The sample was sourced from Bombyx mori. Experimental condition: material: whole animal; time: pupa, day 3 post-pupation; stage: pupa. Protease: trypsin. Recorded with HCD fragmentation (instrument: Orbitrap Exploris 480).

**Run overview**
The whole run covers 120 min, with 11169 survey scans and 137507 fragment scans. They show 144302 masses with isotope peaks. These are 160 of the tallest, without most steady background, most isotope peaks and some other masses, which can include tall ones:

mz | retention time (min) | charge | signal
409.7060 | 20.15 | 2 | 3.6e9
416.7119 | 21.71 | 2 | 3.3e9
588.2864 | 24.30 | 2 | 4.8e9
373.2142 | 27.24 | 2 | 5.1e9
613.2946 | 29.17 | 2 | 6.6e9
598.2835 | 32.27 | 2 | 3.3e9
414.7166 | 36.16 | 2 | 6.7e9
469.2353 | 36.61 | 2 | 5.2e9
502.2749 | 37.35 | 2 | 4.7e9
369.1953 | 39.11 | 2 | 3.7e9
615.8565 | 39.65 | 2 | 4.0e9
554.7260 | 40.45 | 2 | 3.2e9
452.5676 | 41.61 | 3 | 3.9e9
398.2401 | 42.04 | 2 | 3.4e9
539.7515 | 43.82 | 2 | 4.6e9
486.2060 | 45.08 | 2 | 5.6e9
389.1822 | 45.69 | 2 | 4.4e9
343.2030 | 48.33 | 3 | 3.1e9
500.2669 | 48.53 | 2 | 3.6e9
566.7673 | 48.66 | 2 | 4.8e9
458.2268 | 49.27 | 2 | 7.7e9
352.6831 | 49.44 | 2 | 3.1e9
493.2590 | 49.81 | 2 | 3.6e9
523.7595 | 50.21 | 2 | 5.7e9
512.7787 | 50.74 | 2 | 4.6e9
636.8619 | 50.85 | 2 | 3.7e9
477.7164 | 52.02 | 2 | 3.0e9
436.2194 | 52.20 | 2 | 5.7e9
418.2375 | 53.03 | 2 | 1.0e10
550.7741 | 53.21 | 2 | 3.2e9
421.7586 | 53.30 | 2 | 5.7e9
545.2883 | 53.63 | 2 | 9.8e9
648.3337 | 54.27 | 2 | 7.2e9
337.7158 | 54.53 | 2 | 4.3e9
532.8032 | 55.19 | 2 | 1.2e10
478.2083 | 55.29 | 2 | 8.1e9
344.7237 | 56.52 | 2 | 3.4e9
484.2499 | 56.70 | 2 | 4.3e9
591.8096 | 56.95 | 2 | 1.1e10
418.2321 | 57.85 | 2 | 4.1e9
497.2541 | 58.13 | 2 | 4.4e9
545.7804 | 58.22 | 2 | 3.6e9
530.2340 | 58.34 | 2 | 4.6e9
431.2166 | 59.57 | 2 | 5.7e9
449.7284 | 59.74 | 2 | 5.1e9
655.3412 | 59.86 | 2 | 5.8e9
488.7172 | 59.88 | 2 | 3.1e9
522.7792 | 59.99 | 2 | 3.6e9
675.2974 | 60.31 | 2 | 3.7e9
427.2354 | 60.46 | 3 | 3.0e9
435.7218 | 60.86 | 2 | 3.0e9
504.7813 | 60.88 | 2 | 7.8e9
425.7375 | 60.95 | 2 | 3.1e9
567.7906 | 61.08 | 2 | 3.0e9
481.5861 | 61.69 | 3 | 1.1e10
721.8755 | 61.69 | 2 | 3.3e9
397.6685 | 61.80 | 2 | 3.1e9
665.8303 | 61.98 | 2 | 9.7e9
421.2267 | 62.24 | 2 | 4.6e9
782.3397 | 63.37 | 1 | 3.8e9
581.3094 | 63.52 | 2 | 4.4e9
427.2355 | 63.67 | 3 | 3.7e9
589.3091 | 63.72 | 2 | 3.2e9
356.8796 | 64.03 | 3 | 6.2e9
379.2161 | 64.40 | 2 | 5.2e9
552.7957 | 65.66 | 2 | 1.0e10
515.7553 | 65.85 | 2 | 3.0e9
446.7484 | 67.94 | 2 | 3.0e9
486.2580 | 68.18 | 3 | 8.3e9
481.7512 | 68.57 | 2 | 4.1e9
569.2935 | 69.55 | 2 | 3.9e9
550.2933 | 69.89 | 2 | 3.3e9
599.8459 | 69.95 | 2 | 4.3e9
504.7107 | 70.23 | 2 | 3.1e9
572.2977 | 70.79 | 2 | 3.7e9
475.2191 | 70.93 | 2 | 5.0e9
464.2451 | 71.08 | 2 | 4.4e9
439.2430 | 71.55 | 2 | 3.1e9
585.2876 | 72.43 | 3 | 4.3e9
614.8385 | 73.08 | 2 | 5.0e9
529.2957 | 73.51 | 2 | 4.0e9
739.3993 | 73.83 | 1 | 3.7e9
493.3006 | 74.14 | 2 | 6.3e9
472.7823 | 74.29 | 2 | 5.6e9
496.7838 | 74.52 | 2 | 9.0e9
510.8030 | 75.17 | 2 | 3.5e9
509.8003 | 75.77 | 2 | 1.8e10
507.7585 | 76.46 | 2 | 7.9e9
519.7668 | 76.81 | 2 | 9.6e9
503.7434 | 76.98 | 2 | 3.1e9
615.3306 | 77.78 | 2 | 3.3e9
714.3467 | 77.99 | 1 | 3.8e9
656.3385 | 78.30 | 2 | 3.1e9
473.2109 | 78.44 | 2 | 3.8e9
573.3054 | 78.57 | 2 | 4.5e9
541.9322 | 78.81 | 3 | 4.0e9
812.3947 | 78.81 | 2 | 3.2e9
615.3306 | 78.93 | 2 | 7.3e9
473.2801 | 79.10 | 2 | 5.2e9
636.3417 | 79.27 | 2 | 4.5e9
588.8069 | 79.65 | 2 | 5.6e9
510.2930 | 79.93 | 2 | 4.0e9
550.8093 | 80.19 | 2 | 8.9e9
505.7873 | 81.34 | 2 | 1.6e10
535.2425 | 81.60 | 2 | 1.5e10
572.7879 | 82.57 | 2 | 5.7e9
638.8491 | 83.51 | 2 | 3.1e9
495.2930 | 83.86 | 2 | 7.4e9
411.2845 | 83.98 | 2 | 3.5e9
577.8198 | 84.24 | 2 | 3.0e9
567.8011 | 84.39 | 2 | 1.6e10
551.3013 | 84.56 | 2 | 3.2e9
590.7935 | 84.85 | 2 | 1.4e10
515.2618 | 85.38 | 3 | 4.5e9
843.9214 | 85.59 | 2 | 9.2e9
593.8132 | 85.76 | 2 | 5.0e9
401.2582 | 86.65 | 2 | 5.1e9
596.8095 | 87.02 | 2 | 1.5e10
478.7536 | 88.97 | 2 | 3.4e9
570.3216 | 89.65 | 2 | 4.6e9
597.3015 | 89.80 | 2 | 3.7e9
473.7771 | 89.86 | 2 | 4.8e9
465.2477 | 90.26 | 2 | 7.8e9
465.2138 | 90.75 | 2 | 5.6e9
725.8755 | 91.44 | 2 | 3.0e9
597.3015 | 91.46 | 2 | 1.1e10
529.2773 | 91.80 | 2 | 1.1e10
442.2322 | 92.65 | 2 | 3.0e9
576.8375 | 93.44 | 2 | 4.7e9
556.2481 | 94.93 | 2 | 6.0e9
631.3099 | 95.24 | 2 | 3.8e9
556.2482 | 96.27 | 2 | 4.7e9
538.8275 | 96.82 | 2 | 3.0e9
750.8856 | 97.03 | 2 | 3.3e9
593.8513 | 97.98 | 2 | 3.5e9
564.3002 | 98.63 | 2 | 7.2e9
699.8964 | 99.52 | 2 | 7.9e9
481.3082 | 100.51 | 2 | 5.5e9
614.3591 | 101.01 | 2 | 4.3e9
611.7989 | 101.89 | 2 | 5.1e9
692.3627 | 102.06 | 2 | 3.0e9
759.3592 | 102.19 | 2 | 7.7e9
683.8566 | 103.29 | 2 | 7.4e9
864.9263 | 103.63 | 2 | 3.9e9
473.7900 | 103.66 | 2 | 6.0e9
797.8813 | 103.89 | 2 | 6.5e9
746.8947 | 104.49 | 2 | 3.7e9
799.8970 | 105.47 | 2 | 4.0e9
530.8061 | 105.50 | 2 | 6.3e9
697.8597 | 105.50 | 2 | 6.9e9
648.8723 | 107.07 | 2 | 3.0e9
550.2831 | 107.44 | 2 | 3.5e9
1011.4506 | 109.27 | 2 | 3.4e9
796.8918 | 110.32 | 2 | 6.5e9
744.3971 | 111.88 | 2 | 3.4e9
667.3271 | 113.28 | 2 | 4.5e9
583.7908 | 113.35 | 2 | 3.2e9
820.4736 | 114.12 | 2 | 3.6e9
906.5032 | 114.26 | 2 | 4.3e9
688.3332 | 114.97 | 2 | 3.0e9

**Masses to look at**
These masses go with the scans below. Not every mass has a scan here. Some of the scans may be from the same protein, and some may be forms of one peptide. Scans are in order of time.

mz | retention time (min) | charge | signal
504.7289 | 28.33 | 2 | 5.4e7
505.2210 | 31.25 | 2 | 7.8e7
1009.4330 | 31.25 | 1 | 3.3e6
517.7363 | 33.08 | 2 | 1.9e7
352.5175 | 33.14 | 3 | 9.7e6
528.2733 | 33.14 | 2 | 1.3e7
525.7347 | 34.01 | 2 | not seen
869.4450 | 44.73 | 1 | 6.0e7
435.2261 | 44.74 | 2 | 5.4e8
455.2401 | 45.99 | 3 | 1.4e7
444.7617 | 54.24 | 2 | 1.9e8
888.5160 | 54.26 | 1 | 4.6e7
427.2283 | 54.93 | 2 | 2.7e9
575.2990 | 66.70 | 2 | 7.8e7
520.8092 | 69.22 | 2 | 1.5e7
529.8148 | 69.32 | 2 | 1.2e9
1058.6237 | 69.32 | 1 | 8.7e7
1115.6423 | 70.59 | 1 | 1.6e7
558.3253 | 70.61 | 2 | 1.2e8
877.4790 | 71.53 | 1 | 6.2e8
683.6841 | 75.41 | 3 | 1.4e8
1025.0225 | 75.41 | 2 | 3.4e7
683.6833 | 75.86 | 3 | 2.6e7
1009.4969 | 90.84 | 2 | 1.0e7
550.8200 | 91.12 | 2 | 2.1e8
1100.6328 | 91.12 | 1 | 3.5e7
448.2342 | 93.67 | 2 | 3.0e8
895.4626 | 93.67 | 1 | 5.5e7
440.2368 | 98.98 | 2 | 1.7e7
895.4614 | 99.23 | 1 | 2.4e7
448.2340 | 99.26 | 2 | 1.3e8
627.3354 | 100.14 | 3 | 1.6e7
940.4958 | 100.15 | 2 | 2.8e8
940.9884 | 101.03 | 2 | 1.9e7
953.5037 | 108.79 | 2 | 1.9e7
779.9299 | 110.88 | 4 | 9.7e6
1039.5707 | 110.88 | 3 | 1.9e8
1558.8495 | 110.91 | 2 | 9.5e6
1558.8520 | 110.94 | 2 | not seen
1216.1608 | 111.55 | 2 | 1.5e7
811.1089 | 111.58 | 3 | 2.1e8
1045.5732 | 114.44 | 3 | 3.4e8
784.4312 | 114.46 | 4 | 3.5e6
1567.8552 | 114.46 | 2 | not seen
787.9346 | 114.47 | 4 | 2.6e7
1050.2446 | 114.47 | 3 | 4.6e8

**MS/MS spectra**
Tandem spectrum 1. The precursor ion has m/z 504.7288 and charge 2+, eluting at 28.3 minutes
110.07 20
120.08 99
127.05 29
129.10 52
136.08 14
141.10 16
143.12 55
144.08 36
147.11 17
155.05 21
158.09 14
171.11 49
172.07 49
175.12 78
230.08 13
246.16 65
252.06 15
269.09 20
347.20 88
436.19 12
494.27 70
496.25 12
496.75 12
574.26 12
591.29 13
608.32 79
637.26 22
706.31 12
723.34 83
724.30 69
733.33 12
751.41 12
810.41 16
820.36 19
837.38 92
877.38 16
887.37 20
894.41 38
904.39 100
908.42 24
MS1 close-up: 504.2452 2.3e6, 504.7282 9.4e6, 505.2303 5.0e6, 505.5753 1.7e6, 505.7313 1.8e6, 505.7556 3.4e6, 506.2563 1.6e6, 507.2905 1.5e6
Top hit: NGNDNFTAR (confidence 0.99)
Explained peaks: immonium F (120.08), a2 (144.08), b2-NH3 (155.05), y1-NH3 (158.09), b2 (172.07), y1 (175.12), int(ND) (230.08), y2 (246.16), b3-NH3 (269.09), y3 (347.20), y4 (494.27), y5-NH3 (591.29), y5 (608.32), y6-NH3 (706.31), y6 (723.34), y7-NH3 (820.36), y7 (837.38), y8-NH3 (877.38), y8 (894.41)

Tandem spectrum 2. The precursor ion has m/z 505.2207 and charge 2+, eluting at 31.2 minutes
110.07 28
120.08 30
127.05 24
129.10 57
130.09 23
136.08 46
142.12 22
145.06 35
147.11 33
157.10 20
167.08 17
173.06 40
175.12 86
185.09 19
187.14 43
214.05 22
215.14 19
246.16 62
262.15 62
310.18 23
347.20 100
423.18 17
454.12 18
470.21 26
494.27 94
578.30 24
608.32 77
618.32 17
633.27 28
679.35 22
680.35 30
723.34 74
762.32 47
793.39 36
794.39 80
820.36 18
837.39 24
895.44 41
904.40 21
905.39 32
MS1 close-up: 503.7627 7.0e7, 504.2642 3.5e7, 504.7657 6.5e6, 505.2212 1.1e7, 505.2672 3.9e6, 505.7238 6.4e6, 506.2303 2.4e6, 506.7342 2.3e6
Compared with scan 1, the neutral mass is about 0.98 Da heavier. The peaks in common include scan 1's y1, y2, y3, y4, y5, y6 and y7. Moved by the same mass: that scan's b2 to 173.06.
Top hit: N[Deamidated]GNDNFTAR (confidence 0.95)
Explained peaks: immonium F (120.08), a2 (145.06), b2 (173.06), y1 (175.12), y2 (246.16), y3 (347.20), y4 (494.27), y5 (608.32), y6 (723.34), y7-NH3 (820.36), y7 (837.39)

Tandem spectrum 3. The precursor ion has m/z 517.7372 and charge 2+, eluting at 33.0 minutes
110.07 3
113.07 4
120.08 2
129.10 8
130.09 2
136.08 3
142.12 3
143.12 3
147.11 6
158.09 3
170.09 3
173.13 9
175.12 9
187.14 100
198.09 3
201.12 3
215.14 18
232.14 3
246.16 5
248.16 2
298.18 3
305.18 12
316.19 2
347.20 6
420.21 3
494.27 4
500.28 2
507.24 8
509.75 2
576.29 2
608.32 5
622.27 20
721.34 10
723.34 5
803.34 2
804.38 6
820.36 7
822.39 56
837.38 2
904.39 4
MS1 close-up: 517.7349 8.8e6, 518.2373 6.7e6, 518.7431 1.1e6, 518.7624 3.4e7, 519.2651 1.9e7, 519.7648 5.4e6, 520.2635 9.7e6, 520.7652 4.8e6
Against scan 1, this peptide measures about 26.02 Da heavier. Shared peaks include that scan's y1, y2, y3, y4, y5, y6 and y7. Moved by the same mass: that scan's b2 to 198.09.
Top hit: [Delta:H(2)C(2)]-NGNDNFTAR (confidence 0.85)
Explained peaks: a1 (113.07), immonium F (120.08), y1-NH3 (158.09), a2 (170.09), y1 (175.12), b2 (198.09), y2 (246.16), y3 (347.20), y4 (494.27), y5 (608.32), y6 (723.34), y7-NH3 (820.36), y7 (837.38)

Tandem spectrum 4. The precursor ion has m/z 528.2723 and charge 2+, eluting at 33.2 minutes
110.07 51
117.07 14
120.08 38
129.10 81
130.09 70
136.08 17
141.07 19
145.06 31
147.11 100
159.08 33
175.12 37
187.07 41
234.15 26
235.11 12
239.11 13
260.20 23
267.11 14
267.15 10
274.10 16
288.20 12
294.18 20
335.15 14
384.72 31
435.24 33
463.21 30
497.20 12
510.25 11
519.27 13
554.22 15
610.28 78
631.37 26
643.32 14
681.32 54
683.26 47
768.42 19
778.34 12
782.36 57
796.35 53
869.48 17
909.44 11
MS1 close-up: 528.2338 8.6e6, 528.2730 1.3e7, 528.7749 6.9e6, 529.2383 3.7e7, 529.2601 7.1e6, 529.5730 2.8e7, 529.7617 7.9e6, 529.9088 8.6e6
Top hit: GETHEELLK (confidence 0.99)
Explained peaks: immonium H (110.07), y1-H2O (129.10), y1-NH3 (130.09), y1 (147.11), a2 (159.08), b2 (187.07), int(TH) (239.11), y2 (260.20), int(HE) (267.11), y7++ (435.24), int(ETHE) (497.20), parent-H2O++ (519.27), b5 (554.22), y5 (631.37), b6 (683.26), b7-H2O (778.34), b7 (796.35), y7 (869.48), b8 (909.44)

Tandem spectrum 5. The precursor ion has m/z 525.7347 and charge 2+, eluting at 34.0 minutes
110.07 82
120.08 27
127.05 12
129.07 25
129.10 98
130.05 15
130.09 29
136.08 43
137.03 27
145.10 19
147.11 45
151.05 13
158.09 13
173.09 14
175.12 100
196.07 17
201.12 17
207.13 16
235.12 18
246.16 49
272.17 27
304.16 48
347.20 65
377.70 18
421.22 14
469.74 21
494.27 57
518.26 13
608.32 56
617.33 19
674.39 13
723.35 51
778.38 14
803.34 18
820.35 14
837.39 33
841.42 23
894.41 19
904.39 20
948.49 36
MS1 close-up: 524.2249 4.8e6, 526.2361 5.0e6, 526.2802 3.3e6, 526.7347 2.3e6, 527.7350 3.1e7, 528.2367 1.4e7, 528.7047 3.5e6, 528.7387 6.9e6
Compared with scan 1, the neutral mass is about 42.01 Da heavier. The peaks in common include scan 1's y1, y2, y3, y4, y5, y6, y7 and y8.
Top hit: [Acetyl]-NGNDNFTAR (confidence 0.90)
Explained peaks: immonium F (120.08), a1 (129.07), int(TA-CO) (145.10), y1-NH3 (158.09), int(TA) (173.09), y1 (175.12), b2-H2O (196.07), y2 (246.16), y3 (347.20), y4 (494.27), y5 (608.32), y6 (723.35), y7 (837.39), y8 (894.41)

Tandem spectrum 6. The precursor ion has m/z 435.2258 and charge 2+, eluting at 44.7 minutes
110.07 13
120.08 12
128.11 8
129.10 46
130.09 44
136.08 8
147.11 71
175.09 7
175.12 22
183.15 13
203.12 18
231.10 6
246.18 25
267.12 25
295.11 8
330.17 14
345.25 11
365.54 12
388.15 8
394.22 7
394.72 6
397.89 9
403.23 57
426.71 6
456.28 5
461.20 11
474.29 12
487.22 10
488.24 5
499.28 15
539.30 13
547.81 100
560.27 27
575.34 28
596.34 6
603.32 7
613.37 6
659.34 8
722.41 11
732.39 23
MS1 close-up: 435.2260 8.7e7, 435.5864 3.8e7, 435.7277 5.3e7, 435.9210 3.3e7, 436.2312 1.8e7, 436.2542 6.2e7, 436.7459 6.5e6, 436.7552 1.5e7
Top hit: M[Oxidation]FTEVVK (confidence 0.99)
Explained peaks: immonium F (120.08), y1-H2O (129.10), y1-NH3 (130.09), y1 (147.11), y2 (246.18), a2 (267.12), b2 (295.11), int(TEV) (330.17), y3 (345.25), parent-CH4SO++ (403.23), parent-NH3++ (426.71), y4-H2O (456.28), b4-CH4SO (461.20), y4 (474.29), b5-CH4SO (560.27), y5 (575.34), b6-CH4SO (659.34), y6 (722.41)

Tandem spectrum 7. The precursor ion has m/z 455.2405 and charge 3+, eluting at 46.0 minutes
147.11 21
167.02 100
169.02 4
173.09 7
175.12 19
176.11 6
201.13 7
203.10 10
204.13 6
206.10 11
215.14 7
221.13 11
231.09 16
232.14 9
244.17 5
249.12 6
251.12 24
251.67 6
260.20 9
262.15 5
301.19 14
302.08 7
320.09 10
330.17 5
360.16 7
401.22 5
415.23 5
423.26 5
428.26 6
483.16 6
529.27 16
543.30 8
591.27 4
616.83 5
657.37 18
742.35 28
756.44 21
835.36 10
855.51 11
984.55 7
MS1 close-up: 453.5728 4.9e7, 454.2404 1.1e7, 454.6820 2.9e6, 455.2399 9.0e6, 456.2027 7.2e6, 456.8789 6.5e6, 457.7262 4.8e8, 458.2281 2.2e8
Top hit: MFTEVVKNNPGK (confidence 0.99)
Explained peaks: y1 (147.11), y2 (204.13), a2 (251.12), y3 (301.19), int(TEV) (330.17), y4 (415.23), y8++ (428.26), y5 (529.27), y10++ (543.30), y11++ (616.83), y6 (657.37), y7 (756.44), y8 (855.51), y9 (984.55)

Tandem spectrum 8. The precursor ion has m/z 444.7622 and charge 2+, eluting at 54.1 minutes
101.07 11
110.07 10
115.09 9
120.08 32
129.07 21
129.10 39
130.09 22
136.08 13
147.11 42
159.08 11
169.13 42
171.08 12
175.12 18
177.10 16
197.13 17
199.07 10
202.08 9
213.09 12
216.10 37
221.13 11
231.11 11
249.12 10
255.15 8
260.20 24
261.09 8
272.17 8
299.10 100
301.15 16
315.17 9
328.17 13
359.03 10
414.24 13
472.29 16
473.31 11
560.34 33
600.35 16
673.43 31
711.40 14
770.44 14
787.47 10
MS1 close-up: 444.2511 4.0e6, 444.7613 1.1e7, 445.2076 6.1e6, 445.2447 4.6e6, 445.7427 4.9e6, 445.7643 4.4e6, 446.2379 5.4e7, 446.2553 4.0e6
Top hit: TNLSNVLK (confidence 0.99)
Explained peaks: y1-H2O (129.10), y1-NH3 (130.09), y1 (147.11), b2-NH3 (199.07), b2 (216.10), y2 (260.20), int(SNV) (301.15), int(NLS) (315.17), int(LSNV) (414.24), y4 (473.31), y5 (560.34), y6 (673.43), y7-NH3 (770.44), y7 (787.47)

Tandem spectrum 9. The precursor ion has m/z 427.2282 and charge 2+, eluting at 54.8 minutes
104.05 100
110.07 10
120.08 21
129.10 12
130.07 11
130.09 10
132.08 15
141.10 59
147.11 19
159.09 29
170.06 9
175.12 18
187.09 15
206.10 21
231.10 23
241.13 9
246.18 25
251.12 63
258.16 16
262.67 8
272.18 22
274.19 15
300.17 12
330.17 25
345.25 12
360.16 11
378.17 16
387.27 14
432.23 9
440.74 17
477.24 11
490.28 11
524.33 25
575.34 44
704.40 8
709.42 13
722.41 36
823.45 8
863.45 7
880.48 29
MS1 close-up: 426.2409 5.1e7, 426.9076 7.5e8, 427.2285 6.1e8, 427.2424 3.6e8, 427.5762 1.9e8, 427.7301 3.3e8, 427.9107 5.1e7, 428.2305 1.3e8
Relative to scan 6, the neutral mass is about 16.00 Da lighter. Shared peaks include scan 6's y1, y2, y3, y5 and y6.
Top hit: MFTEVVK (confidence 0.99)
Explained peaks: immonium M (104.05), immonium F (120.08), y1-H2O (129.10), y1-NH3 (130.09), y1 (147.11), y2 (246.18), a2 (251.12), int(TEV) (330.17), y3 (345.25), int(FTE-H2O) (360.16), int(FTE) (378.17), int(FTEV) (477.24), y5 (575.34), y6-H2O (704.40), y6 (722.41)
Likely interfering peptide: LWVGNGQHIVR [z=3] - y1 (175.12), y2 (274.19), b2 (300.17), y3 (387.27), y4 (524.33), y6 (709.42), y7 (823.45), y8 (880.48)

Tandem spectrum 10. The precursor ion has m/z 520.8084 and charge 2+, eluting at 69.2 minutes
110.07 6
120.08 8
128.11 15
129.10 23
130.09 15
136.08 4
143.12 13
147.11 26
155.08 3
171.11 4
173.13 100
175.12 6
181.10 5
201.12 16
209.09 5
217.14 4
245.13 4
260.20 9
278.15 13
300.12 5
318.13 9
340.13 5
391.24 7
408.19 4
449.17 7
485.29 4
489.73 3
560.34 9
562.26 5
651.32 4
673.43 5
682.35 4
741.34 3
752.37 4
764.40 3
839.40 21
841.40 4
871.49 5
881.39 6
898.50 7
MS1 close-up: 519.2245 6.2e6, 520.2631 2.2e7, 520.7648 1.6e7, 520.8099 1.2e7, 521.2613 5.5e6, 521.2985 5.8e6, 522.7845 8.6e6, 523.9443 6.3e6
Relative to scan 8, this peptide measures about 152.09 Da heavier. The peaks in common include that scan's y1, y2, y5 and y6.
Top hit: AVT[Dehydrated]NLSNVLK (confidence 0.85)
Explained peaks: y1-H2O (129.10), y1-NH3 (130.09), a2 (143.12), y1 (147.11), b2 (171.11), y2 (260.20), y9++ (485.29), y5 (560.34), y6 (673.43), b7 (682.35), b8-NH3 (764.40)

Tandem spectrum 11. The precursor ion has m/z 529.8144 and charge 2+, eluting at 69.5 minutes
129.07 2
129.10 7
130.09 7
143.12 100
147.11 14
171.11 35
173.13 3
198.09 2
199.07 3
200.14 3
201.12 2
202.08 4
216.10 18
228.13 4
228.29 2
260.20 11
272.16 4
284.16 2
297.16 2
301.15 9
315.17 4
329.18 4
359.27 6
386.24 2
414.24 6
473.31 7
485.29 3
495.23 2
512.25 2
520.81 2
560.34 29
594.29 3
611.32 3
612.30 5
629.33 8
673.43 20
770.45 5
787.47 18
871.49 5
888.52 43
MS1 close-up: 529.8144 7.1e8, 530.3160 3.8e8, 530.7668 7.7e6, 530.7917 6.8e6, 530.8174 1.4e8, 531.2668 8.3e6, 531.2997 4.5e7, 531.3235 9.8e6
Compared with scan 10, the neutral mass is about 18.01 Da heavier. The peaks in common include that scan's b2, y1, y2, y5 and y6.
Top hit: AVTNLSNVLK (confidence 0.99)
Explained peaks: y1-H2O (129.10), y1-NH3 (130.09), a2 (143.12), y1 (147.11), b2 (171.11), int(VT-CO) (173.13), int(TN-H2O) (198.09), int(NL-CO) (200.14), int(VT) (201.12), int(SN) (202.08), int(TN) (216.10), int(NL) (228.13), y2 (260.20), b3 (272.16), int(VTN-H2O) (297.16), int(SNV) (301.15), int(VTN) (315.17), int(TNL) (329.18), y3 (359.27), int(LSNV) (414.24), y4 (473.31), y9-H2O++ (485.29), parent-H2O++ (520.81), y5 (560.34), y6 (673.43), y7-NH3 (770.45), y7 (787.47), y8-NH3 (871.49), y8 (888.52)

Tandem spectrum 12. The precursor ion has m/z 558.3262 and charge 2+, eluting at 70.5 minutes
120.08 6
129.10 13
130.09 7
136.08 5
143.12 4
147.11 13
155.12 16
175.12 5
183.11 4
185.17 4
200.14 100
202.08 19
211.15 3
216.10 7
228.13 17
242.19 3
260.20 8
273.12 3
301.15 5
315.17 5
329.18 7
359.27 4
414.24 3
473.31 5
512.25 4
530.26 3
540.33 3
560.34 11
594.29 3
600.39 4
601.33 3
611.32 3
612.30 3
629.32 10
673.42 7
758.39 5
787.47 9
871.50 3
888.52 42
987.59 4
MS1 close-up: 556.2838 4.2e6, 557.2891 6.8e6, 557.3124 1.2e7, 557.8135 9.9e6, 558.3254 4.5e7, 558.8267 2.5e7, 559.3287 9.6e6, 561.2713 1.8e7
Relative to scan 11, the neutral mass is about 57.02 Da heavier. Shared peaks include scan 11's y1, y2, y3, y4, y5, y6, y7 and y8. Moved by the same mass: that scan's b2 to 228.13, b3 to 329.18.
Top hit: [Carbamidomethyl]-AVTNLSNVLK (confidence 0.85)
Explained peaks: y1-H2O (129.10), y1-NH3 (130.09), y1 (147.11), a2 (200.14), int(SN) (202.08), int(TN) (216.10), b2 (228.13), y2-H2O (242.19), y2 (260.20), int(SNV) (301.15), int(VTN) (315.17), b3 (329.18), y3 (359.27), int(LSNV) (414.24), y4 (473.31), y5 (560.34), y6 (673.42), y7 (787.47), y8 (888.52), y9 (987.59)

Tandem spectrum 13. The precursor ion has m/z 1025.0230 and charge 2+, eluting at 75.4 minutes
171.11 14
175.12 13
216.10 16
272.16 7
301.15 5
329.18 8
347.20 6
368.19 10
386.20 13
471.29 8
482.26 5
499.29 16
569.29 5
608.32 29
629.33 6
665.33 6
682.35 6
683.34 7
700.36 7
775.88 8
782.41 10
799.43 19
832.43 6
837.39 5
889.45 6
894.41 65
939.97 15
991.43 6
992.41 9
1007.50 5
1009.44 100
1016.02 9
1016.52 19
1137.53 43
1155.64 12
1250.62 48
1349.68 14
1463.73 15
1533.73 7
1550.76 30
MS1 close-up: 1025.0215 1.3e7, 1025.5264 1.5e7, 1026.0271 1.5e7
Relative to scan 2, this peptide measures about 1039.60 Da heavier. Shared peaks include scan 2's y1, y3, y5 and y7.
Top hit: AVTNLSNVLKN[Deamidated]GNDNFTAR (confidence 0.99)
Explained peaks: b2 (171.11), y1 (175.12), int(TN) (216.10), b3 (272.16), int(SNV) (301.15), int(TNL) (329.18), y3 (347.20), b4-H2O (368.19), b4 (386.20), a5 (471.29), b5-NH3 (482.26), b5 (499.29), y5 (608.32), b7-H2O (682.35), b7-NH3 (683.34), b7 (700.36), y14++ (775.88), b8-NH3 (782.41), b8 (799.43), y15++ (832.43), y7 (837.39), y16++ (889.45), y8 (894.41), y17++ (939.97), y9-H2O (991.43), y9-NH3 (992.41), y9 (1009.44), parent-H2O++ (1016.02), parent-NH3++ (1016.52), y10 (1137.53), b11 (1155.64), y11 (1250.62), y12 (1349.68), y13 (1463.73), y14-NH3 (1533.73), y14 (1550.76)

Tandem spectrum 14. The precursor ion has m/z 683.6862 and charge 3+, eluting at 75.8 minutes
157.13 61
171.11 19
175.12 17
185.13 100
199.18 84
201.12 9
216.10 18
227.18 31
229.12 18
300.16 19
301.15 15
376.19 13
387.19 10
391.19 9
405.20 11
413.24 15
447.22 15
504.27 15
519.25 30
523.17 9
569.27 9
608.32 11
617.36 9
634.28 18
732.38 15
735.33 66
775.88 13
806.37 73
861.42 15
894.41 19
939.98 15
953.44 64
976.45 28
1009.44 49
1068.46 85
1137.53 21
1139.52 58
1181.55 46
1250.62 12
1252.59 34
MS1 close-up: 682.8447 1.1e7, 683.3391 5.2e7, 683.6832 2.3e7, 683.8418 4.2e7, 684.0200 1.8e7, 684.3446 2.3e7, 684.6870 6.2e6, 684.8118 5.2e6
Same neutral mass as scan 13, in a different charge state and at about the same time. Shared peaks include that scan's y1, y5, y8, y9, y10, y11, y14++ and y17++.
Top hit: AVTNLSNVLKN[Deamidated]GNDNFTAR (confidence 0.98)
Explained peaks: b2 (171.11), y1 (175.12), y10++ (569.27), y5 (608.32), y14++ (775.88), y8 (894.41), y17++ (939.98), y9 (1009.44), y10 (1137.53), y11 (1250.62)

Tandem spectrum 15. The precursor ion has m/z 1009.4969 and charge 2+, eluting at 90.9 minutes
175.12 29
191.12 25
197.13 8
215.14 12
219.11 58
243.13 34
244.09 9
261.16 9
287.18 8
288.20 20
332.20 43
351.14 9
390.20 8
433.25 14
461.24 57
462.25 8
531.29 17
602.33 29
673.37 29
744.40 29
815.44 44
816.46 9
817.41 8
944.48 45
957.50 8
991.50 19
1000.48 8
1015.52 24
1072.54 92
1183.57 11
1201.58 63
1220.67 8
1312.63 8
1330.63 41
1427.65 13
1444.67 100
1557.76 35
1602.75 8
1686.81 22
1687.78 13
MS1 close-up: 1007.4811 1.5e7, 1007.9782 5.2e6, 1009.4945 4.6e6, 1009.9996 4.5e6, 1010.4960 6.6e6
Top hit: AFIEINEEGAEAAAANEIR (confidence 0.99)
Explained peaks: y1 (175.12), a2 (191.12), int(IE-CO) (215.14), b2 (219.11), int(IE) (243.13), int(NE) (244.09), int(FI) (261.16), y2 (288.20), b3 (332.20), int(FIE) (390.20), a4 (433.25), b4 (461.24), y4 (531.29), y5 (602.33), y6 (673.37), y7 (744.40), y8 (815.44), b7 (817.41), y9 (944.48), parent-H2O++ (1000.48), y10 (1015.52), y11 (1072.54), y12-H2O (1183.57), y12 (1201.58), y13-H2O (1312.63), y13 (1330.63), y14-NH3 (1427.65), y14 (1444.67), y15 (1557.76), y16 (1686.81)

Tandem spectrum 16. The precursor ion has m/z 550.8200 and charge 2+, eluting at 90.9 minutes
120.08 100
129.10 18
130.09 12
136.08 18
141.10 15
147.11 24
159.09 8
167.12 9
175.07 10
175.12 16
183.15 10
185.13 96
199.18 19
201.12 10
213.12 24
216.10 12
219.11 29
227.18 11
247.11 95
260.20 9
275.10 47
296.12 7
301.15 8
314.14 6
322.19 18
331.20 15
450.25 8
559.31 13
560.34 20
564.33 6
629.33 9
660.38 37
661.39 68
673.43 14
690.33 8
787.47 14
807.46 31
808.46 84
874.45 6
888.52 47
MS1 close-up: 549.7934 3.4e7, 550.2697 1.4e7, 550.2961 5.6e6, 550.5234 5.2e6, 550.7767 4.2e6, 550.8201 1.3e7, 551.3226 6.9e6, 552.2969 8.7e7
Relative to scan 12, this peptide measures about 15.01 Da lighter. Recurring here: scan 12's y1, y2, y5, y6, y7 and y8. Moved by the same mass: scan 12's b2 to 213.12.
Top hit: [Acetyl]-AVTNLSNVLK (confidence 0.99)
Explained peaks: y1-H2O (129.10), y1-NH3 (130.09), y1 (147.11), a2 (185.13), b2 (213.12), y2 (260.20), int(SNV) (301.15), y5 (560.34), y6 (673.43), y7 (787.47), y8 (888.52)

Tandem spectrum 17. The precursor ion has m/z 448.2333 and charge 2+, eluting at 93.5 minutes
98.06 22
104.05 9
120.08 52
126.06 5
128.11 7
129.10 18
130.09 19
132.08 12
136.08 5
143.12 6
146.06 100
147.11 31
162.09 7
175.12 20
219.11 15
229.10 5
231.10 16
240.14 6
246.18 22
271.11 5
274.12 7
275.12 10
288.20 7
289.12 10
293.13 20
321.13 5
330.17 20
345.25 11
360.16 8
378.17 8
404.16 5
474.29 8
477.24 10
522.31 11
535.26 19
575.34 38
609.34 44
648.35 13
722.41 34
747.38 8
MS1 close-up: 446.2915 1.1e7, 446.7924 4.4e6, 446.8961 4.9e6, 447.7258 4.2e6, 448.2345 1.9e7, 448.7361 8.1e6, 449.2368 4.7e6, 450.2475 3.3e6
Relative to scan 6, the neutral mass is about 26.01 Da heavier. The peaks in common include scan 6's y1, y2, y3, y4, y5 and y6. Moved by the same mass: that scan's b2 to 321.13.
Top hit: [Delta:H(2)C(2)]-M[Oxidation]FTEVVK (confidence 0.90)
Explained peaks: immonium M (104.05), immonium F (120.08), y1-H2O (129.10), y1-NH3 (130.09), a1 (146.06), y1 (147.11), int(TE) (231.10), y2 (246.18), a2 (293.13), b2 (321.13), int(TEV) (330.17), y3 (345.25), int(FTE-H2O) (360.16), int(FTE) (378.17), b3-H2O (404.16), y4 (474.29), int(FTEV) (477.24), y5 (575.34), y6 (722.41)

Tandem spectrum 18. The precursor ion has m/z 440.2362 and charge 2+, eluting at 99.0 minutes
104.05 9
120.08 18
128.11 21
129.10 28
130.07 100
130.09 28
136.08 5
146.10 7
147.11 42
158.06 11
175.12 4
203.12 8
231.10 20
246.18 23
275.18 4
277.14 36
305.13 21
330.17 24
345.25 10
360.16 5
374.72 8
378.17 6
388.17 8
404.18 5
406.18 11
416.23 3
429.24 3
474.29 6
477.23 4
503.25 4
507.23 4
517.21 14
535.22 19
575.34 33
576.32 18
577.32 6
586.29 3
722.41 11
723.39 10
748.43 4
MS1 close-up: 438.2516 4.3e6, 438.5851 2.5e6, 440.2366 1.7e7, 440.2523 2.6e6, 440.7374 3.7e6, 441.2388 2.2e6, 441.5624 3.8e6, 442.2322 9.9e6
Against scan 17, this peptide measures about 15.99 Da lighter. Recurring here: that scan's y1, y2, y3, y4, y5 and y6. Shifted by that mass: scan 17's b2 to 305.13.
Top hit: [Delta:H(2)C(2)]-MFTEVVK (confidence 0.90)
Explained peaks: immonium M (104.05), immonium F (120.08), y1-H2O (129.10), a1 (130.07), y1-NH3 (130.09), y1 (147.11), b1 (158.06), int(TE) (231.10), y2 (246.18), a2 (277.14), b2 (305.13), int(TEV) (330.17), y3 (345.25), int(FTE-H2O) (360.16), int(FTE) (378.17), b3-H2O (388.17), b3 (406.18), int(TEVV) (429.24), y4 (474.29), int(FTEV) (477.23), a4 (507.23), b4-H2O (517.21), b4 (535.22), y5 (575.34), y6 (722.41)

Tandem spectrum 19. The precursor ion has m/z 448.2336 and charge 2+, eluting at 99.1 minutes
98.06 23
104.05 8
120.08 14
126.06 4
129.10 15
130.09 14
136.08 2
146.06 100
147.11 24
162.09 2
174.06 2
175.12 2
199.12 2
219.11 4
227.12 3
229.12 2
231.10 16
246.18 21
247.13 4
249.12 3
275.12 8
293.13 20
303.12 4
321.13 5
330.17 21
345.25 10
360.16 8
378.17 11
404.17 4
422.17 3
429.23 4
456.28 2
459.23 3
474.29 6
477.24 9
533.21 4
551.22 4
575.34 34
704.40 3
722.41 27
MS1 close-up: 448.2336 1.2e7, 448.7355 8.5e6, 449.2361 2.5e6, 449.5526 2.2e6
The same precursor as scan 17, but 6 min later. Recurring here: that scan's b2, y1, y2, y3, y4, y5 and y6.
Top hit: [Delta:H(2)C(2)]-M[Oxidation]FTEVVK (confidence 0.90)
Explained peaks: immonium M (104.05), immonium F (120.08), y1-H2O (129.10), y1-NH3 (130.09), a1 (146.06), y1 (147.11), b1 (174.06), int(EV) (229.12), int(TE) (231.10), y2 (246.18), int(FT) (249.12), a2 (293.13), b2-H2O (303.12), b2 (321.13), int(TEV) (330.17), y3 (345.25), int(FTE-H2O) (360.16), int(FTE) (378.17), b3-H2O (404.17), b3 (422.17), int(TEVV) (429.23), y4-H2O (456.28), y4 (474.29), int(FTEV) (477.24), b4-H2O (533.21), b4 (551.22), y5 (575.34), y6-H2O (704.40), y6 (722.41)

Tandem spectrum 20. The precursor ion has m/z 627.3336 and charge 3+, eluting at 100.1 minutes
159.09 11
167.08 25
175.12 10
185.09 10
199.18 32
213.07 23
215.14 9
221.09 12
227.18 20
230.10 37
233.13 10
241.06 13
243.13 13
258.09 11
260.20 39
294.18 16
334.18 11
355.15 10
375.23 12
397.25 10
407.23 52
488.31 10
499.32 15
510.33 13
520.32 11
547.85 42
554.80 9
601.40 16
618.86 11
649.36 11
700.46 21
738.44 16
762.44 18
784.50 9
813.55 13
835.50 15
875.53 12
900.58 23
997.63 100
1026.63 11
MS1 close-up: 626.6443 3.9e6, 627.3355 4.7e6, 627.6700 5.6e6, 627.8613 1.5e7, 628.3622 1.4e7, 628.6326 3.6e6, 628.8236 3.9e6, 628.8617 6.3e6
Top hit: YGESAALNAQLIEIPYK (confidence 0.90)
Explained peaks: b2 (221.09), y3 (407.23), y4 (520.32), y5 (649.36), y6 (762.44), y7 (875.53)
Likely interfering peptide: C[Carbamidomethyl]PPSIVLIDLK [z=2] - b2 (258.09), y2 (260.20), b3 (355.15), y3 (375.23), y4 (488.31), y5 (601.40), y6 (700.46), y7 (813.55), y8 (900.58), y9 (997.63)

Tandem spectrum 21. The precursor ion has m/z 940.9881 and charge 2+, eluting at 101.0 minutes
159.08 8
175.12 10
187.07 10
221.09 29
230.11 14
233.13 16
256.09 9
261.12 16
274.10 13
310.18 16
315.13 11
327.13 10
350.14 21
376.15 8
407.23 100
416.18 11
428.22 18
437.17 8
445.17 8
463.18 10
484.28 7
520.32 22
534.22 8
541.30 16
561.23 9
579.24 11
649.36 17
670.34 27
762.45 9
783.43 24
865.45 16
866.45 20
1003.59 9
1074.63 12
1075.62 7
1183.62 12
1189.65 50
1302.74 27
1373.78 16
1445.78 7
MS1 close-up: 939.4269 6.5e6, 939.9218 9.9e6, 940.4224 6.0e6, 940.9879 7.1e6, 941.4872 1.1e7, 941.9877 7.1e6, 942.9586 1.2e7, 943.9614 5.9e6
Compared with scan 20, the neutral mass is about 0.98 Da heavier. The peaks in common include that scan's b2, y3, y4, y5 and y6.
Top hit: YGESAALN[Deamidated]AQLIEIPYK (confidence 0.98)
Explained peaks: int(SA) (159.08), int(GE) (187.07), b2 (221.09), int(SAA) (230.11), int(PY-CO) (233.13), int(GES-H2O) (256.09), int(PY) (261.12), int(GES) (274.10), y2 (310.18), int(N[Deamidated]AQ) (315.13), b3 (350.14), y3 (407.23), int(LN[Deamidated]AQ) (428.22), b4 (437.17), int(QLIE) (484.28), y4 (520.32), b6-H2O (561.23), b6 (579.24), y5 (649.36), y6 (762.45), y8 (1003.59), y9 (1074.63), y10 (1189.65), y11 (1302.74), y12 (1373.78)

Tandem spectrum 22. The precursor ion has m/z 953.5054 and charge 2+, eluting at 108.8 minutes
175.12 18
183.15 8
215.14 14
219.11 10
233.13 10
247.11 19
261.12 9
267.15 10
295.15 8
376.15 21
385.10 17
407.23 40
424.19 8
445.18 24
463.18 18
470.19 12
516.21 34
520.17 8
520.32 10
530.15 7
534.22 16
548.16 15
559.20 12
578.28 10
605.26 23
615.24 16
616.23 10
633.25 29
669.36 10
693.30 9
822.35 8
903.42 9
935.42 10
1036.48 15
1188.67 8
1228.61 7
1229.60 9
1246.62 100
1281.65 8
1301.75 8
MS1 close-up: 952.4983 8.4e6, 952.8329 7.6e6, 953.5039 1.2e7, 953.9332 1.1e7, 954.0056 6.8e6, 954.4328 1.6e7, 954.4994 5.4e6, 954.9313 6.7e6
Compared with scan 20, this peptide measures about 26.02 Da heavier. The peaks in common include that scan's y3 and y4. Shifted by that mass: scan 20's b2 to 247.11.
Top hit: [Delta:H(2)C(2)]-YGESAALNAQLIEIPYK (confidence 0.90)
Explained peaks: a2 (219.11), b2 (247.11), b3 (376.15), y3 (407.23), b4 (463.18), b5-H2O (516.21), y4 (520.32), b5 (534.22), b6 (605.26), b9 (903.42), y10 (1188.67), y11 (1301.75)

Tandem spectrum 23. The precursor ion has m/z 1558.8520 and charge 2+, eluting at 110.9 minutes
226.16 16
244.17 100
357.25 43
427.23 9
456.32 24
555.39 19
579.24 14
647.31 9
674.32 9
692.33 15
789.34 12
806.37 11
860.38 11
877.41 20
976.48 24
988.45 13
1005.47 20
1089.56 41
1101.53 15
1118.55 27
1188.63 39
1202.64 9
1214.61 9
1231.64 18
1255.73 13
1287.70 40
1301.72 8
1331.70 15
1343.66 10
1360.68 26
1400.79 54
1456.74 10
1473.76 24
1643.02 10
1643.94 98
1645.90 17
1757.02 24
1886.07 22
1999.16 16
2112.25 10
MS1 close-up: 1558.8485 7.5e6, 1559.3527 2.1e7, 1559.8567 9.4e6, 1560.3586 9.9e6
Relative to scan 20, the neutral mass is about 1236.71 Da heavier. Shifted by that mass: scan 20's y3 to 1643.94 (y15 here), y4 to 1757.02 (y16 here), y5 to 1886.07 (y17 here), y6 to 1999.16 (y18 here), y7 to 2112.25 (y19 here).
Top hit: YGESAALNAQLIEIPYKGDQSSLIVVLPK (confidence 0.99)
Explained peaks: y2-H2O (226.16), y2 (244.17), y3 (357.25), int(LNAQ) (427.23), y4 (456.32), y5 (555.39), b6 (579.24), b7-H2O (674.32), b7 (692.33), b8-NH3 (789.34), b8 (806.37), b9-NH3 (860.38), b9 (877.41), b10-NH3 (988.45), b10 (1005.47), b11-NH3 (1101.53), b11 (1118.55), b12-NH3 (1214.61), b12 (1231.64), y12 (1255.73), b13-NH3 (1343.66), b13 (1360.68), b14-NH3 (1456.74), b14 (1473.76), y15 (1643.94), y16 (1757.02), y17 (1886.07), y18 (1999.16), y19 (2112.25)

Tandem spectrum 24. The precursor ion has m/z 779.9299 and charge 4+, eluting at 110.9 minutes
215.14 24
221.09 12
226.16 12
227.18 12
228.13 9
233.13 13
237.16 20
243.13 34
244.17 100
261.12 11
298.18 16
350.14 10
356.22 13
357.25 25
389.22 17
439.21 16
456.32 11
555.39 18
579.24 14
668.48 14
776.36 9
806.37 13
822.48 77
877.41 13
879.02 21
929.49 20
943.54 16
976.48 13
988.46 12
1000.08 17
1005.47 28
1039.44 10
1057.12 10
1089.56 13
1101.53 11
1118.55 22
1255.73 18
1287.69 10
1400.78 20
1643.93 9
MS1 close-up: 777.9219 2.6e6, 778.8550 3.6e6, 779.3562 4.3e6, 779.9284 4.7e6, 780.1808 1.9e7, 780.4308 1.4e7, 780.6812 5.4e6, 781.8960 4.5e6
Same neutral mass as scan 23, in a different charge state and at about the same time. Shared peaks include scan 23's b10, b11, y2, y3, y4, y5, y12 and y15.
Top hit: YGESAALNAQLIEIPYKGDQSSLIVVLPK (confidence 0.99)
Explained peaks: int(IE-CO) (215.14), b2 (221.09), y2-H2O (226.16), int(LI) (227.18), int(LN) (228.13), int(PY-CO) (233.13), int(IE) (243.13), y2 (244.17), int(PY) (261.12), b3 (350.14), int(LIE) (356.22), y3 (357.25), int(PYK) (389.22), y4 (456.32), y5 (555.39), b6 (579.24), y6 (668.48), b8 (806.37), y15++ (822.48), b9 (877.41), y16++ (879.02), y17++ (943.54), y18++ (1000.08), b10 (1005.47), b11-NH3 (1101.53), b11 (1118.55), y12 (1255.73), y15 (1643.93)

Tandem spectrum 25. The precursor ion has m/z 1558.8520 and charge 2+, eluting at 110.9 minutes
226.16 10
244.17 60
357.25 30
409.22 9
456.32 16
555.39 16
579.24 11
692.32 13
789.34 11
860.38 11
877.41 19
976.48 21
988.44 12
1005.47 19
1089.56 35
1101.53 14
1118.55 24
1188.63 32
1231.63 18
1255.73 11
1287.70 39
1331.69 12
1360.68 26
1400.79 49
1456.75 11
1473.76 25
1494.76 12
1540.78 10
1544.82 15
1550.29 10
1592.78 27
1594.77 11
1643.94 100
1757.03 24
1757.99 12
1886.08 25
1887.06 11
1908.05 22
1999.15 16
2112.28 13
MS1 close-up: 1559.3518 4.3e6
The same precursor as scan 23 and at about the same time. The peaks in common include that scan's y3, y4, y5, y12, y15, y16, y17 and y18.
Top hit: YGESAALNAQLIEIPYKGDQSSLIVVLPK (confidence 0.90)
Explained peaks: y2-H2O (226.16), y2 (244.17), y3 (357.25), y4 (456.32), y5 (555.39), b6 (579.24), b7 (692.32), b8-NH3 (789.34), b9-NH3 (860.38), b9 (877.41), b10-NH3 (988.44), b10 (1005.47), b11-NH3 (1101.53), b11 (1118.55), b12 (1231.63), y12 (1255.73), b13 (1360.68), b14-NH3 (1456.75), b14 (1473.76), y15 (1643.94), y16 (1757.03), y17 (1886.08), y18 (1999.15)

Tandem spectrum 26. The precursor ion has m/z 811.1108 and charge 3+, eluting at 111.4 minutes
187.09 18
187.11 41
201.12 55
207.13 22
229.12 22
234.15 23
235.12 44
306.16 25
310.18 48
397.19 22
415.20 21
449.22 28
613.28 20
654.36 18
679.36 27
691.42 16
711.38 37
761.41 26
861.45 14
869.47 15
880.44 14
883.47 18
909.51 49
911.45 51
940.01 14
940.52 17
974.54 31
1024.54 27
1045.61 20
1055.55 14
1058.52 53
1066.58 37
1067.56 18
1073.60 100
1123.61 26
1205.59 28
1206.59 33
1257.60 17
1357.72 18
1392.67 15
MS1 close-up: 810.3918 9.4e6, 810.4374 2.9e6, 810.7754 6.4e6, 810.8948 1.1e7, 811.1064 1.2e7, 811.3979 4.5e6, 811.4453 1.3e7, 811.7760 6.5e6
Top hit: SVLPPLAQLALASDGETHEELLK (confidence 0.60)
Explained peaks: b2 (187.11), y20+++ (711.38), y7 (869.47), y9 (1055.55), y20++ (1066.58), y11 (1257.60)

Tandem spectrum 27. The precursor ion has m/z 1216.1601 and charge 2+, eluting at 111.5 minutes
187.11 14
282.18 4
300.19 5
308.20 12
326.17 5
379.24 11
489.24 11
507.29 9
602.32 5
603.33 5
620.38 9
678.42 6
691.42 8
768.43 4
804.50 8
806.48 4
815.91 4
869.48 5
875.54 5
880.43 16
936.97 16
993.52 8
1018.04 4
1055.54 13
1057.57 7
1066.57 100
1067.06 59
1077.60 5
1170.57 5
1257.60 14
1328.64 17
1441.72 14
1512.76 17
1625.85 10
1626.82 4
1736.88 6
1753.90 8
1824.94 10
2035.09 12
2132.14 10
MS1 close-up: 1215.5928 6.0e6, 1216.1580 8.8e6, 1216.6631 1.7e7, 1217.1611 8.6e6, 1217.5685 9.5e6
Top hit: SVLPPLAQLALASDGETHEELLK (confidence 0.99)
Explained peaks: b2 (187.11), b3-H2O (282.18), b3 (300.19), int(LPP) (308.20), b4-H2O (379.24), int(PPLAQ) (507.29), int(PPLAQL) (620.38), b7 (678.42), y6 (768.43), b8 (806.48), y7 (869.48), y19++ (1018.04), y9 (1055.54), y20-H2O++ (1057.57), y20++ (1066.57), y10 (1170.57), y11 (1257.60), y12 (1328.64), y13 (1441.72), y14 (1512.76), y15 (1625.85), y16-NH3 (1736.88), y16 (1753.90), y17 (1824.94), y19 (2035.09), y20 (2132.14)

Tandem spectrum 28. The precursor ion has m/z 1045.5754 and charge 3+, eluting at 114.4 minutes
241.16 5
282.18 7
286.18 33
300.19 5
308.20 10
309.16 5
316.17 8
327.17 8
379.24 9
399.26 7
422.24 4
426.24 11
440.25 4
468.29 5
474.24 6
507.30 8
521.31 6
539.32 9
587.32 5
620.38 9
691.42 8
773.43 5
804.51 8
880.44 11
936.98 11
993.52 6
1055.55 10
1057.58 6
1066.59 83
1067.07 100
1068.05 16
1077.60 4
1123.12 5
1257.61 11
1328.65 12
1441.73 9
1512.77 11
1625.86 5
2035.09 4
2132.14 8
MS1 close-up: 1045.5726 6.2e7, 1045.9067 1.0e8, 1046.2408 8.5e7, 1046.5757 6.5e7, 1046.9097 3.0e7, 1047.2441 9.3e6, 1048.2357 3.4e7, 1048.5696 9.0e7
Against scan 27, this peptide measures about 703.40 Da heavier. Recurring here: that scan's y9, y11, y12, y13, y14, y15, y19 and y20.
Top hit: SVVLSAFSVLPPLAQLALASDGETHEELLK (confidence 0.90)
Explained peaks: int(PLA) (282.18), b3 (286.18), int(VLS) (300.19), int(LPP) (308.20), int(PPLA) (379.24), b4 (399.26), y7-H2O++ (426.24), b5-H2O (468.29), int(PPLAQ) (507.30), b6-H2O (539.32), int(PPLAQL) (620.38), b8-H2O (773.43), y9 (1055.55), y20-H2O++ (1057.58), y21++ (1123.12), y11 (1257.61), y12 (1328.65), y13 (1441.73), y14 (1512.77), y15 (1625.86), y19 (2035.09), y20 (2132.14)

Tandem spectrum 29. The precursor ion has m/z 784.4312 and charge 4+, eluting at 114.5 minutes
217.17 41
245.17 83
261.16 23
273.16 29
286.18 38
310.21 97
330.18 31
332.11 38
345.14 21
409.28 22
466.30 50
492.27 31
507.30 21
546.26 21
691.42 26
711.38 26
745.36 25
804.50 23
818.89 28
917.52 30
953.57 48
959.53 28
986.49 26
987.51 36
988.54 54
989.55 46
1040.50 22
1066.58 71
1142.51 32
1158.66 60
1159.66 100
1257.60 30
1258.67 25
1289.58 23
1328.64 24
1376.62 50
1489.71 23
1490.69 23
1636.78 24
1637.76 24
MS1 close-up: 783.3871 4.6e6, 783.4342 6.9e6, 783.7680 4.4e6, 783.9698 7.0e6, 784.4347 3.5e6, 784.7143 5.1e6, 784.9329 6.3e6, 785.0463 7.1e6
Same neutral mass as scan 28, in a different charge state and at about the same time. Recurring here: that scan's b3, y11 and y12.
Top hit: SVVLSAFSVLPPLAQLALASDGETHEELLK (confidence 0.60)
Explained peaks: b3 (286.18), y20+++ (711.38), y20++ (1066.58), y11 (1257.60), y12 (1328.64)

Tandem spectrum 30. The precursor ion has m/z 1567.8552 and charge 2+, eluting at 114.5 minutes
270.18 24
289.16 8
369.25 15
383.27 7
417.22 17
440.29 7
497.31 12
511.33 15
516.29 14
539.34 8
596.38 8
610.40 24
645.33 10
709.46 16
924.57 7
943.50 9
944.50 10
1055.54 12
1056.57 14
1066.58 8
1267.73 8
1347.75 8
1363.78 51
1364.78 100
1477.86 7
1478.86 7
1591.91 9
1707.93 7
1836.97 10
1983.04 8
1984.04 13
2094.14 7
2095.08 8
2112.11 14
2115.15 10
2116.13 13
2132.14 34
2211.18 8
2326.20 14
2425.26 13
Relative to scan 27, the neutral mass is about 703.39 Da heavier. Recurring here: scan 27's y9, y20 and y20++.
Top hit: SVVLSAFSVLPPLAQLALASDGETHEELLK (confidence 0.60)
Explained peaks: y9 (1055.54), y20++ (1066.58), b14-H2O (1363.78), y20 (2132.14)

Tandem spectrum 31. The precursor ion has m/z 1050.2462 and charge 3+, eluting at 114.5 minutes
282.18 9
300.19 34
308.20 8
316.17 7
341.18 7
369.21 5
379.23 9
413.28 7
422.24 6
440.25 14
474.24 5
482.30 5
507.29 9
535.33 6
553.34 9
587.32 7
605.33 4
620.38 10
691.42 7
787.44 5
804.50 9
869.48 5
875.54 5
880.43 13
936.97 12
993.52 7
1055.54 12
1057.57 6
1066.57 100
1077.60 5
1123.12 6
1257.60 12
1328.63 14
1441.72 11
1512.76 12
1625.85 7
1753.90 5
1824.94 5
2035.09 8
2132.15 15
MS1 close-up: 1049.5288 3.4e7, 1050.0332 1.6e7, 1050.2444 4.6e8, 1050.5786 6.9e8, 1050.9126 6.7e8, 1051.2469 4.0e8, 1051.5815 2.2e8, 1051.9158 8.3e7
Against scan 27, the neutral mass is about 717.41 Da heavier. Recurring here: scan 27's y13, y14, y15, y16, y17, y19, y20 and y20++.
Top hit: SIVLSAFSVLPPLAQLALASDGETHEELLK (confidence 0.90)
Explained peaks: b3-H2O (282.18), b3 (300.19), int(LPP) (308.20), int(PPLA) (379.23), b4 (413.28), b5-H2O (482.30), int(PPLAQ) (507.29), b6-H2O (553.34), int(PPLAQL) (620.38), b8-H2O (787.44), y7 (869.48), y9 (1055.54), y20-H2O++ (1057.57), y20++ (1066.57), y21++ (1123.12), y11 (1257.60), y12 (1328.63), y13 (1441.72), y14 (1512.76), y15 (1625.85), y16 (1753.90), y17 (1824.94), y19 (2035.09), y20 (2132.15)

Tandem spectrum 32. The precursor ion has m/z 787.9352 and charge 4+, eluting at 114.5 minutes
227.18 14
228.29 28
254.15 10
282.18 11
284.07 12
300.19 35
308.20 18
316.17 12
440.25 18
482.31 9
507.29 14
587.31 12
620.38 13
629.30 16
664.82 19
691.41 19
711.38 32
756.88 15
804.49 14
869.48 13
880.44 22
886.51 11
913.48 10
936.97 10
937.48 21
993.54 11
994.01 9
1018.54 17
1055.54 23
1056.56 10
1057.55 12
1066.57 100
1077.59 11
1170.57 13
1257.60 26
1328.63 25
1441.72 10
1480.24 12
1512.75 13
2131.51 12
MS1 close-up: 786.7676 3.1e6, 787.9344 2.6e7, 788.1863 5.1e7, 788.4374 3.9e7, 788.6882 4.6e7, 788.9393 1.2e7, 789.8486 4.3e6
Same neutral mass as scan 31, in a different charge state and at about the same time. Shared peaks include scan 31's b3, y7, y9, y11, y12, y13, y14 and y20++.
Top hit: SIVLSAFSVLPPLAQLALASDGETHEELLK (confidence 0.90)
Explained peaks: int(LL) (227.18), b3-H2O (282.18), b3 (300.19), int(LPP) (308.20), int(PPLAQ) (507.29), int(PPLAQL) (620.38), y11++ (629.30), y12++ (664.82), y20+++ (711.38), y14++ (756.88), y7 (869.48), b9-H2O (886.51), y9 (1055.54), y20++ (1066.57), y10 (1170.57), y11 (1257.60), y12 (1328.63), y13 (1441.72), y14 (1512.75)

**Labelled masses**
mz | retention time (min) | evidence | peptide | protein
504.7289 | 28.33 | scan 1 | NGNDNFTAR | Antichymotrypsin-2 (P80034)
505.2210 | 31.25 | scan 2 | N[Deamidated]GNDNFTAR | Antichymotrypsin-2 (P80034)
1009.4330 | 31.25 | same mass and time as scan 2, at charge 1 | N[Deamidated]GNDNFTAR | Antichymotrypsin-2 (P80034)
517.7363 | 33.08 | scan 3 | [Delta:H(2)C(2)]-NGNDNFTAR | Antichymotrypsin-2 (P80034)
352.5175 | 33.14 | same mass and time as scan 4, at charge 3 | GETHEELLK | Antichymotrypsin-2 (P80034)
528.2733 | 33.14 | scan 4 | GETHEELLK | Antichymotrypsin-2 (P80034)
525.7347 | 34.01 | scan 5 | [Acetyl]-NGNDNFTAR | Antichymotrypsin-2 (P80034)
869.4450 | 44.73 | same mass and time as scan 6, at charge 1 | M[Oxidation]FTEVVK | Antichymotrypsin-2 (P80034)
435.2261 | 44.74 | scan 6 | M[Oxidation]FTEVVK | Antichymotrypsin-2 (P80034)
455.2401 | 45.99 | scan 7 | MFTEVVKNNPGK | Antichymotrypsin-2 (P80034)
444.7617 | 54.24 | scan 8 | TNLSNVLK | Antichymotrypsin-2 (P80034)
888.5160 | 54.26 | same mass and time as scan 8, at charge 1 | TNLSNVLK | Antichymotrypsin-2 (P80034)
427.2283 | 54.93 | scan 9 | MFTEVVK | Antichymotrypsin-2 (P80034)
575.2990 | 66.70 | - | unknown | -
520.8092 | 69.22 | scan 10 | AVT[Dehydrated]NLSNVLK | Antichymotrypsin-2 (P80034)
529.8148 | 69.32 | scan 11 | AVTNLSNVLK | Antichymotrypsin-2 (P80034)
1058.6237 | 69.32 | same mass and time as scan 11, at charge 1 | AVTNLSNVLK | Antichymotrypsin-2 (P80034)
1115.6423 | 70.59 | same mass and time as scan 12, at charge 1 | [Carbamidomethyl]-AVTNLSNVLK | Antichymotrypsin-2 (P80034)
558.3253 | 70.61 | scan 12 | [Carbamidomethyl]-AVTNLSNVLK | Antichymotrypsin-2 (P80034)
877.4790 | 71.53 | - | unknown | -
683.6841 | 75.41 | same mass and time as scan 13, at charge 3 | AVTNLSNVLKN[Deamidated]GNDNFTAR | Antichymotrypsin-2 (P80034)
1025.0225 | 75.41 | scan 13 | AVTNLSNVLKN[Deamidated]GNDNFTAR | Antichymotrypsin-2 (P80034)
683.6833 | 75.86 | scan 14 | AVTNLSNVLKN[Deamidated]GNDNFTAR | Antichymotrypsin-2 (P80034)
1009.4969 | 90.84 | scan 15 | AFIEINEEGAEAAAANEIR | a variant or close relative of Antichymotrypsin-2 (P80034)
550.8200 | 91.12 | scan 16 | [Acetyl]-AVTNLSNVLK | Antichymotrypsin-2 (P80034)
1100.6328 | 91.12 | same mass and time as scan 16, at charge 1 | [Acetyl]-AVTNLSNVLK | Antichymotrypsin-2 (P80034)
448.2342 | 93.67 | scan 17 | [Delta:H(2)C(2)]-M[Oxidation]FTEVVK | Antichymotrypsin-2 (P80034)
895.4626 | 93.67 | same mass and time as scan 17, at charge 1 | [Delta:H(2)C(2)]-M[Oxidation]FTEVVK | Antichymotrypsin-2 (P80034)
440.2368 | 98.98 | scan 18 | [Delta:H(2)C(2)]-MFTEVVK | Antichymotrypsin-2 (P80034)
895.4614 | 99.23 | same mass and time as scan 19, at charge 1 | [Delta:H(2)C(2)]-M[Oxidation]FTEVVK | Antichymotrypsin-2 (P80034)
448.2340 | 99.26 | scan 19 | [Delta:H(2)C(2)]-M[Oxidation]FTEVVK | Antichymotrypsin-2 (P80034)
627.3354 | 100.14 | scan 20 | YGESAALNAQLIEIPYK | a variant or close relative of Antichymotrypsin-2 (P80034)
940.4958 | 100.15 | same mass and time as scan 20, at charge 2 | YGESAALNAQLIEIPYK | a variant or close relative of Antichymotrypsin-2 (P80034)
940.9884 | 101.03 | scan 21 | YGESAALN[Deamidated]AQLIEIPYK | a variant or close relative of Antichymotrypsin-2 (P80034)
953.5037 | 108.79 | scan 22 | [Delta:H(2)C(2)]-YGESAALNAQLIEIPYK | a variant or close relative of Antichymotrypsin-2 (P80034)
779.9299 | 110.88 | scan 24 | YGESAALNAQLIEIPYKGDQSSLIVVLPK | a variant or close relative of Antichymotrypsin-2 (P80034)
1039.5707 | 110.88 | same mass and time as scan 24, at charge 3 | YGESAALNAQLIEIPYKGDQSSLIVVLPK | a variant or close relative of Antichymotrypsin-2 (P80034)
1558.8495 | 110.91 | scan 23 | YGESAALNAQLIEIPYKGDQSSLIVVLPK | a variant or close relative of Antichymotrypsin-2 (P80034)
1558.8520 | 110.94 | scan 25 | YGESAALNAQLIEIPYKGDQSSLIVVLPK | a variant or close relative of Antichymotrypsin-2 (P80034)
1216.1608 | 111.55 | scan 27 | SVLPPLAQLALASDGETHEELLK | Antichymotrypsin-2 (P80034)
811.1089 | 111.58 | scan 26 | SVLPPLAQLALASDGETHEELLK (uncertain) | Antichymotrypsin-2 (P80034), if the peptide is right
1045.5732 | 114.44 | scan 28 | SVVLSAFSVLPPLAQLALASDGETHEELLK | a variant or close relative of Antichymotrypsin-2 (P80034)
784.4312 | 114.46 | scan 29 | SVVLSAFSVLPPLAQLALASDGETHEELLK (uncertain) | a variant or close relative of Antichymotrypsin-2 (P80034), if the peptide is right
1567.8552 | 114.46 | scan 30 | SVVLSAFSVLPPLAQLALASDGETHEELLK (uncertain) | a variant or close relative of Antichymotrypsin-2 (P80034), if the peptide is right
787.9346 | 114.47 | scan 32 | SIVLSAFSVLPPLAQLALASDGETHEELLK | Antichymotrypsin-2 (P80034)
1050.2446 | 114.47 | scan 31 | SIVLSAFSVLPPLAQLALASDGETHEELLK | Antichymotrypsin-2 (P80034)

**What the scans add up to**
- Scans 1, 2, 3, 4, 5, 6, 7, 8, 9, 10, 11, 12, 13, 14, 15, 16, 17, 18, 19, 20, 21, 22, 23, 24, 25, 27, 28, 31 and 32: 13 peptides of Antichymotrypsin-2 (P80034) or of its close relatives. Scans 26, 29 and 30 may belong here too.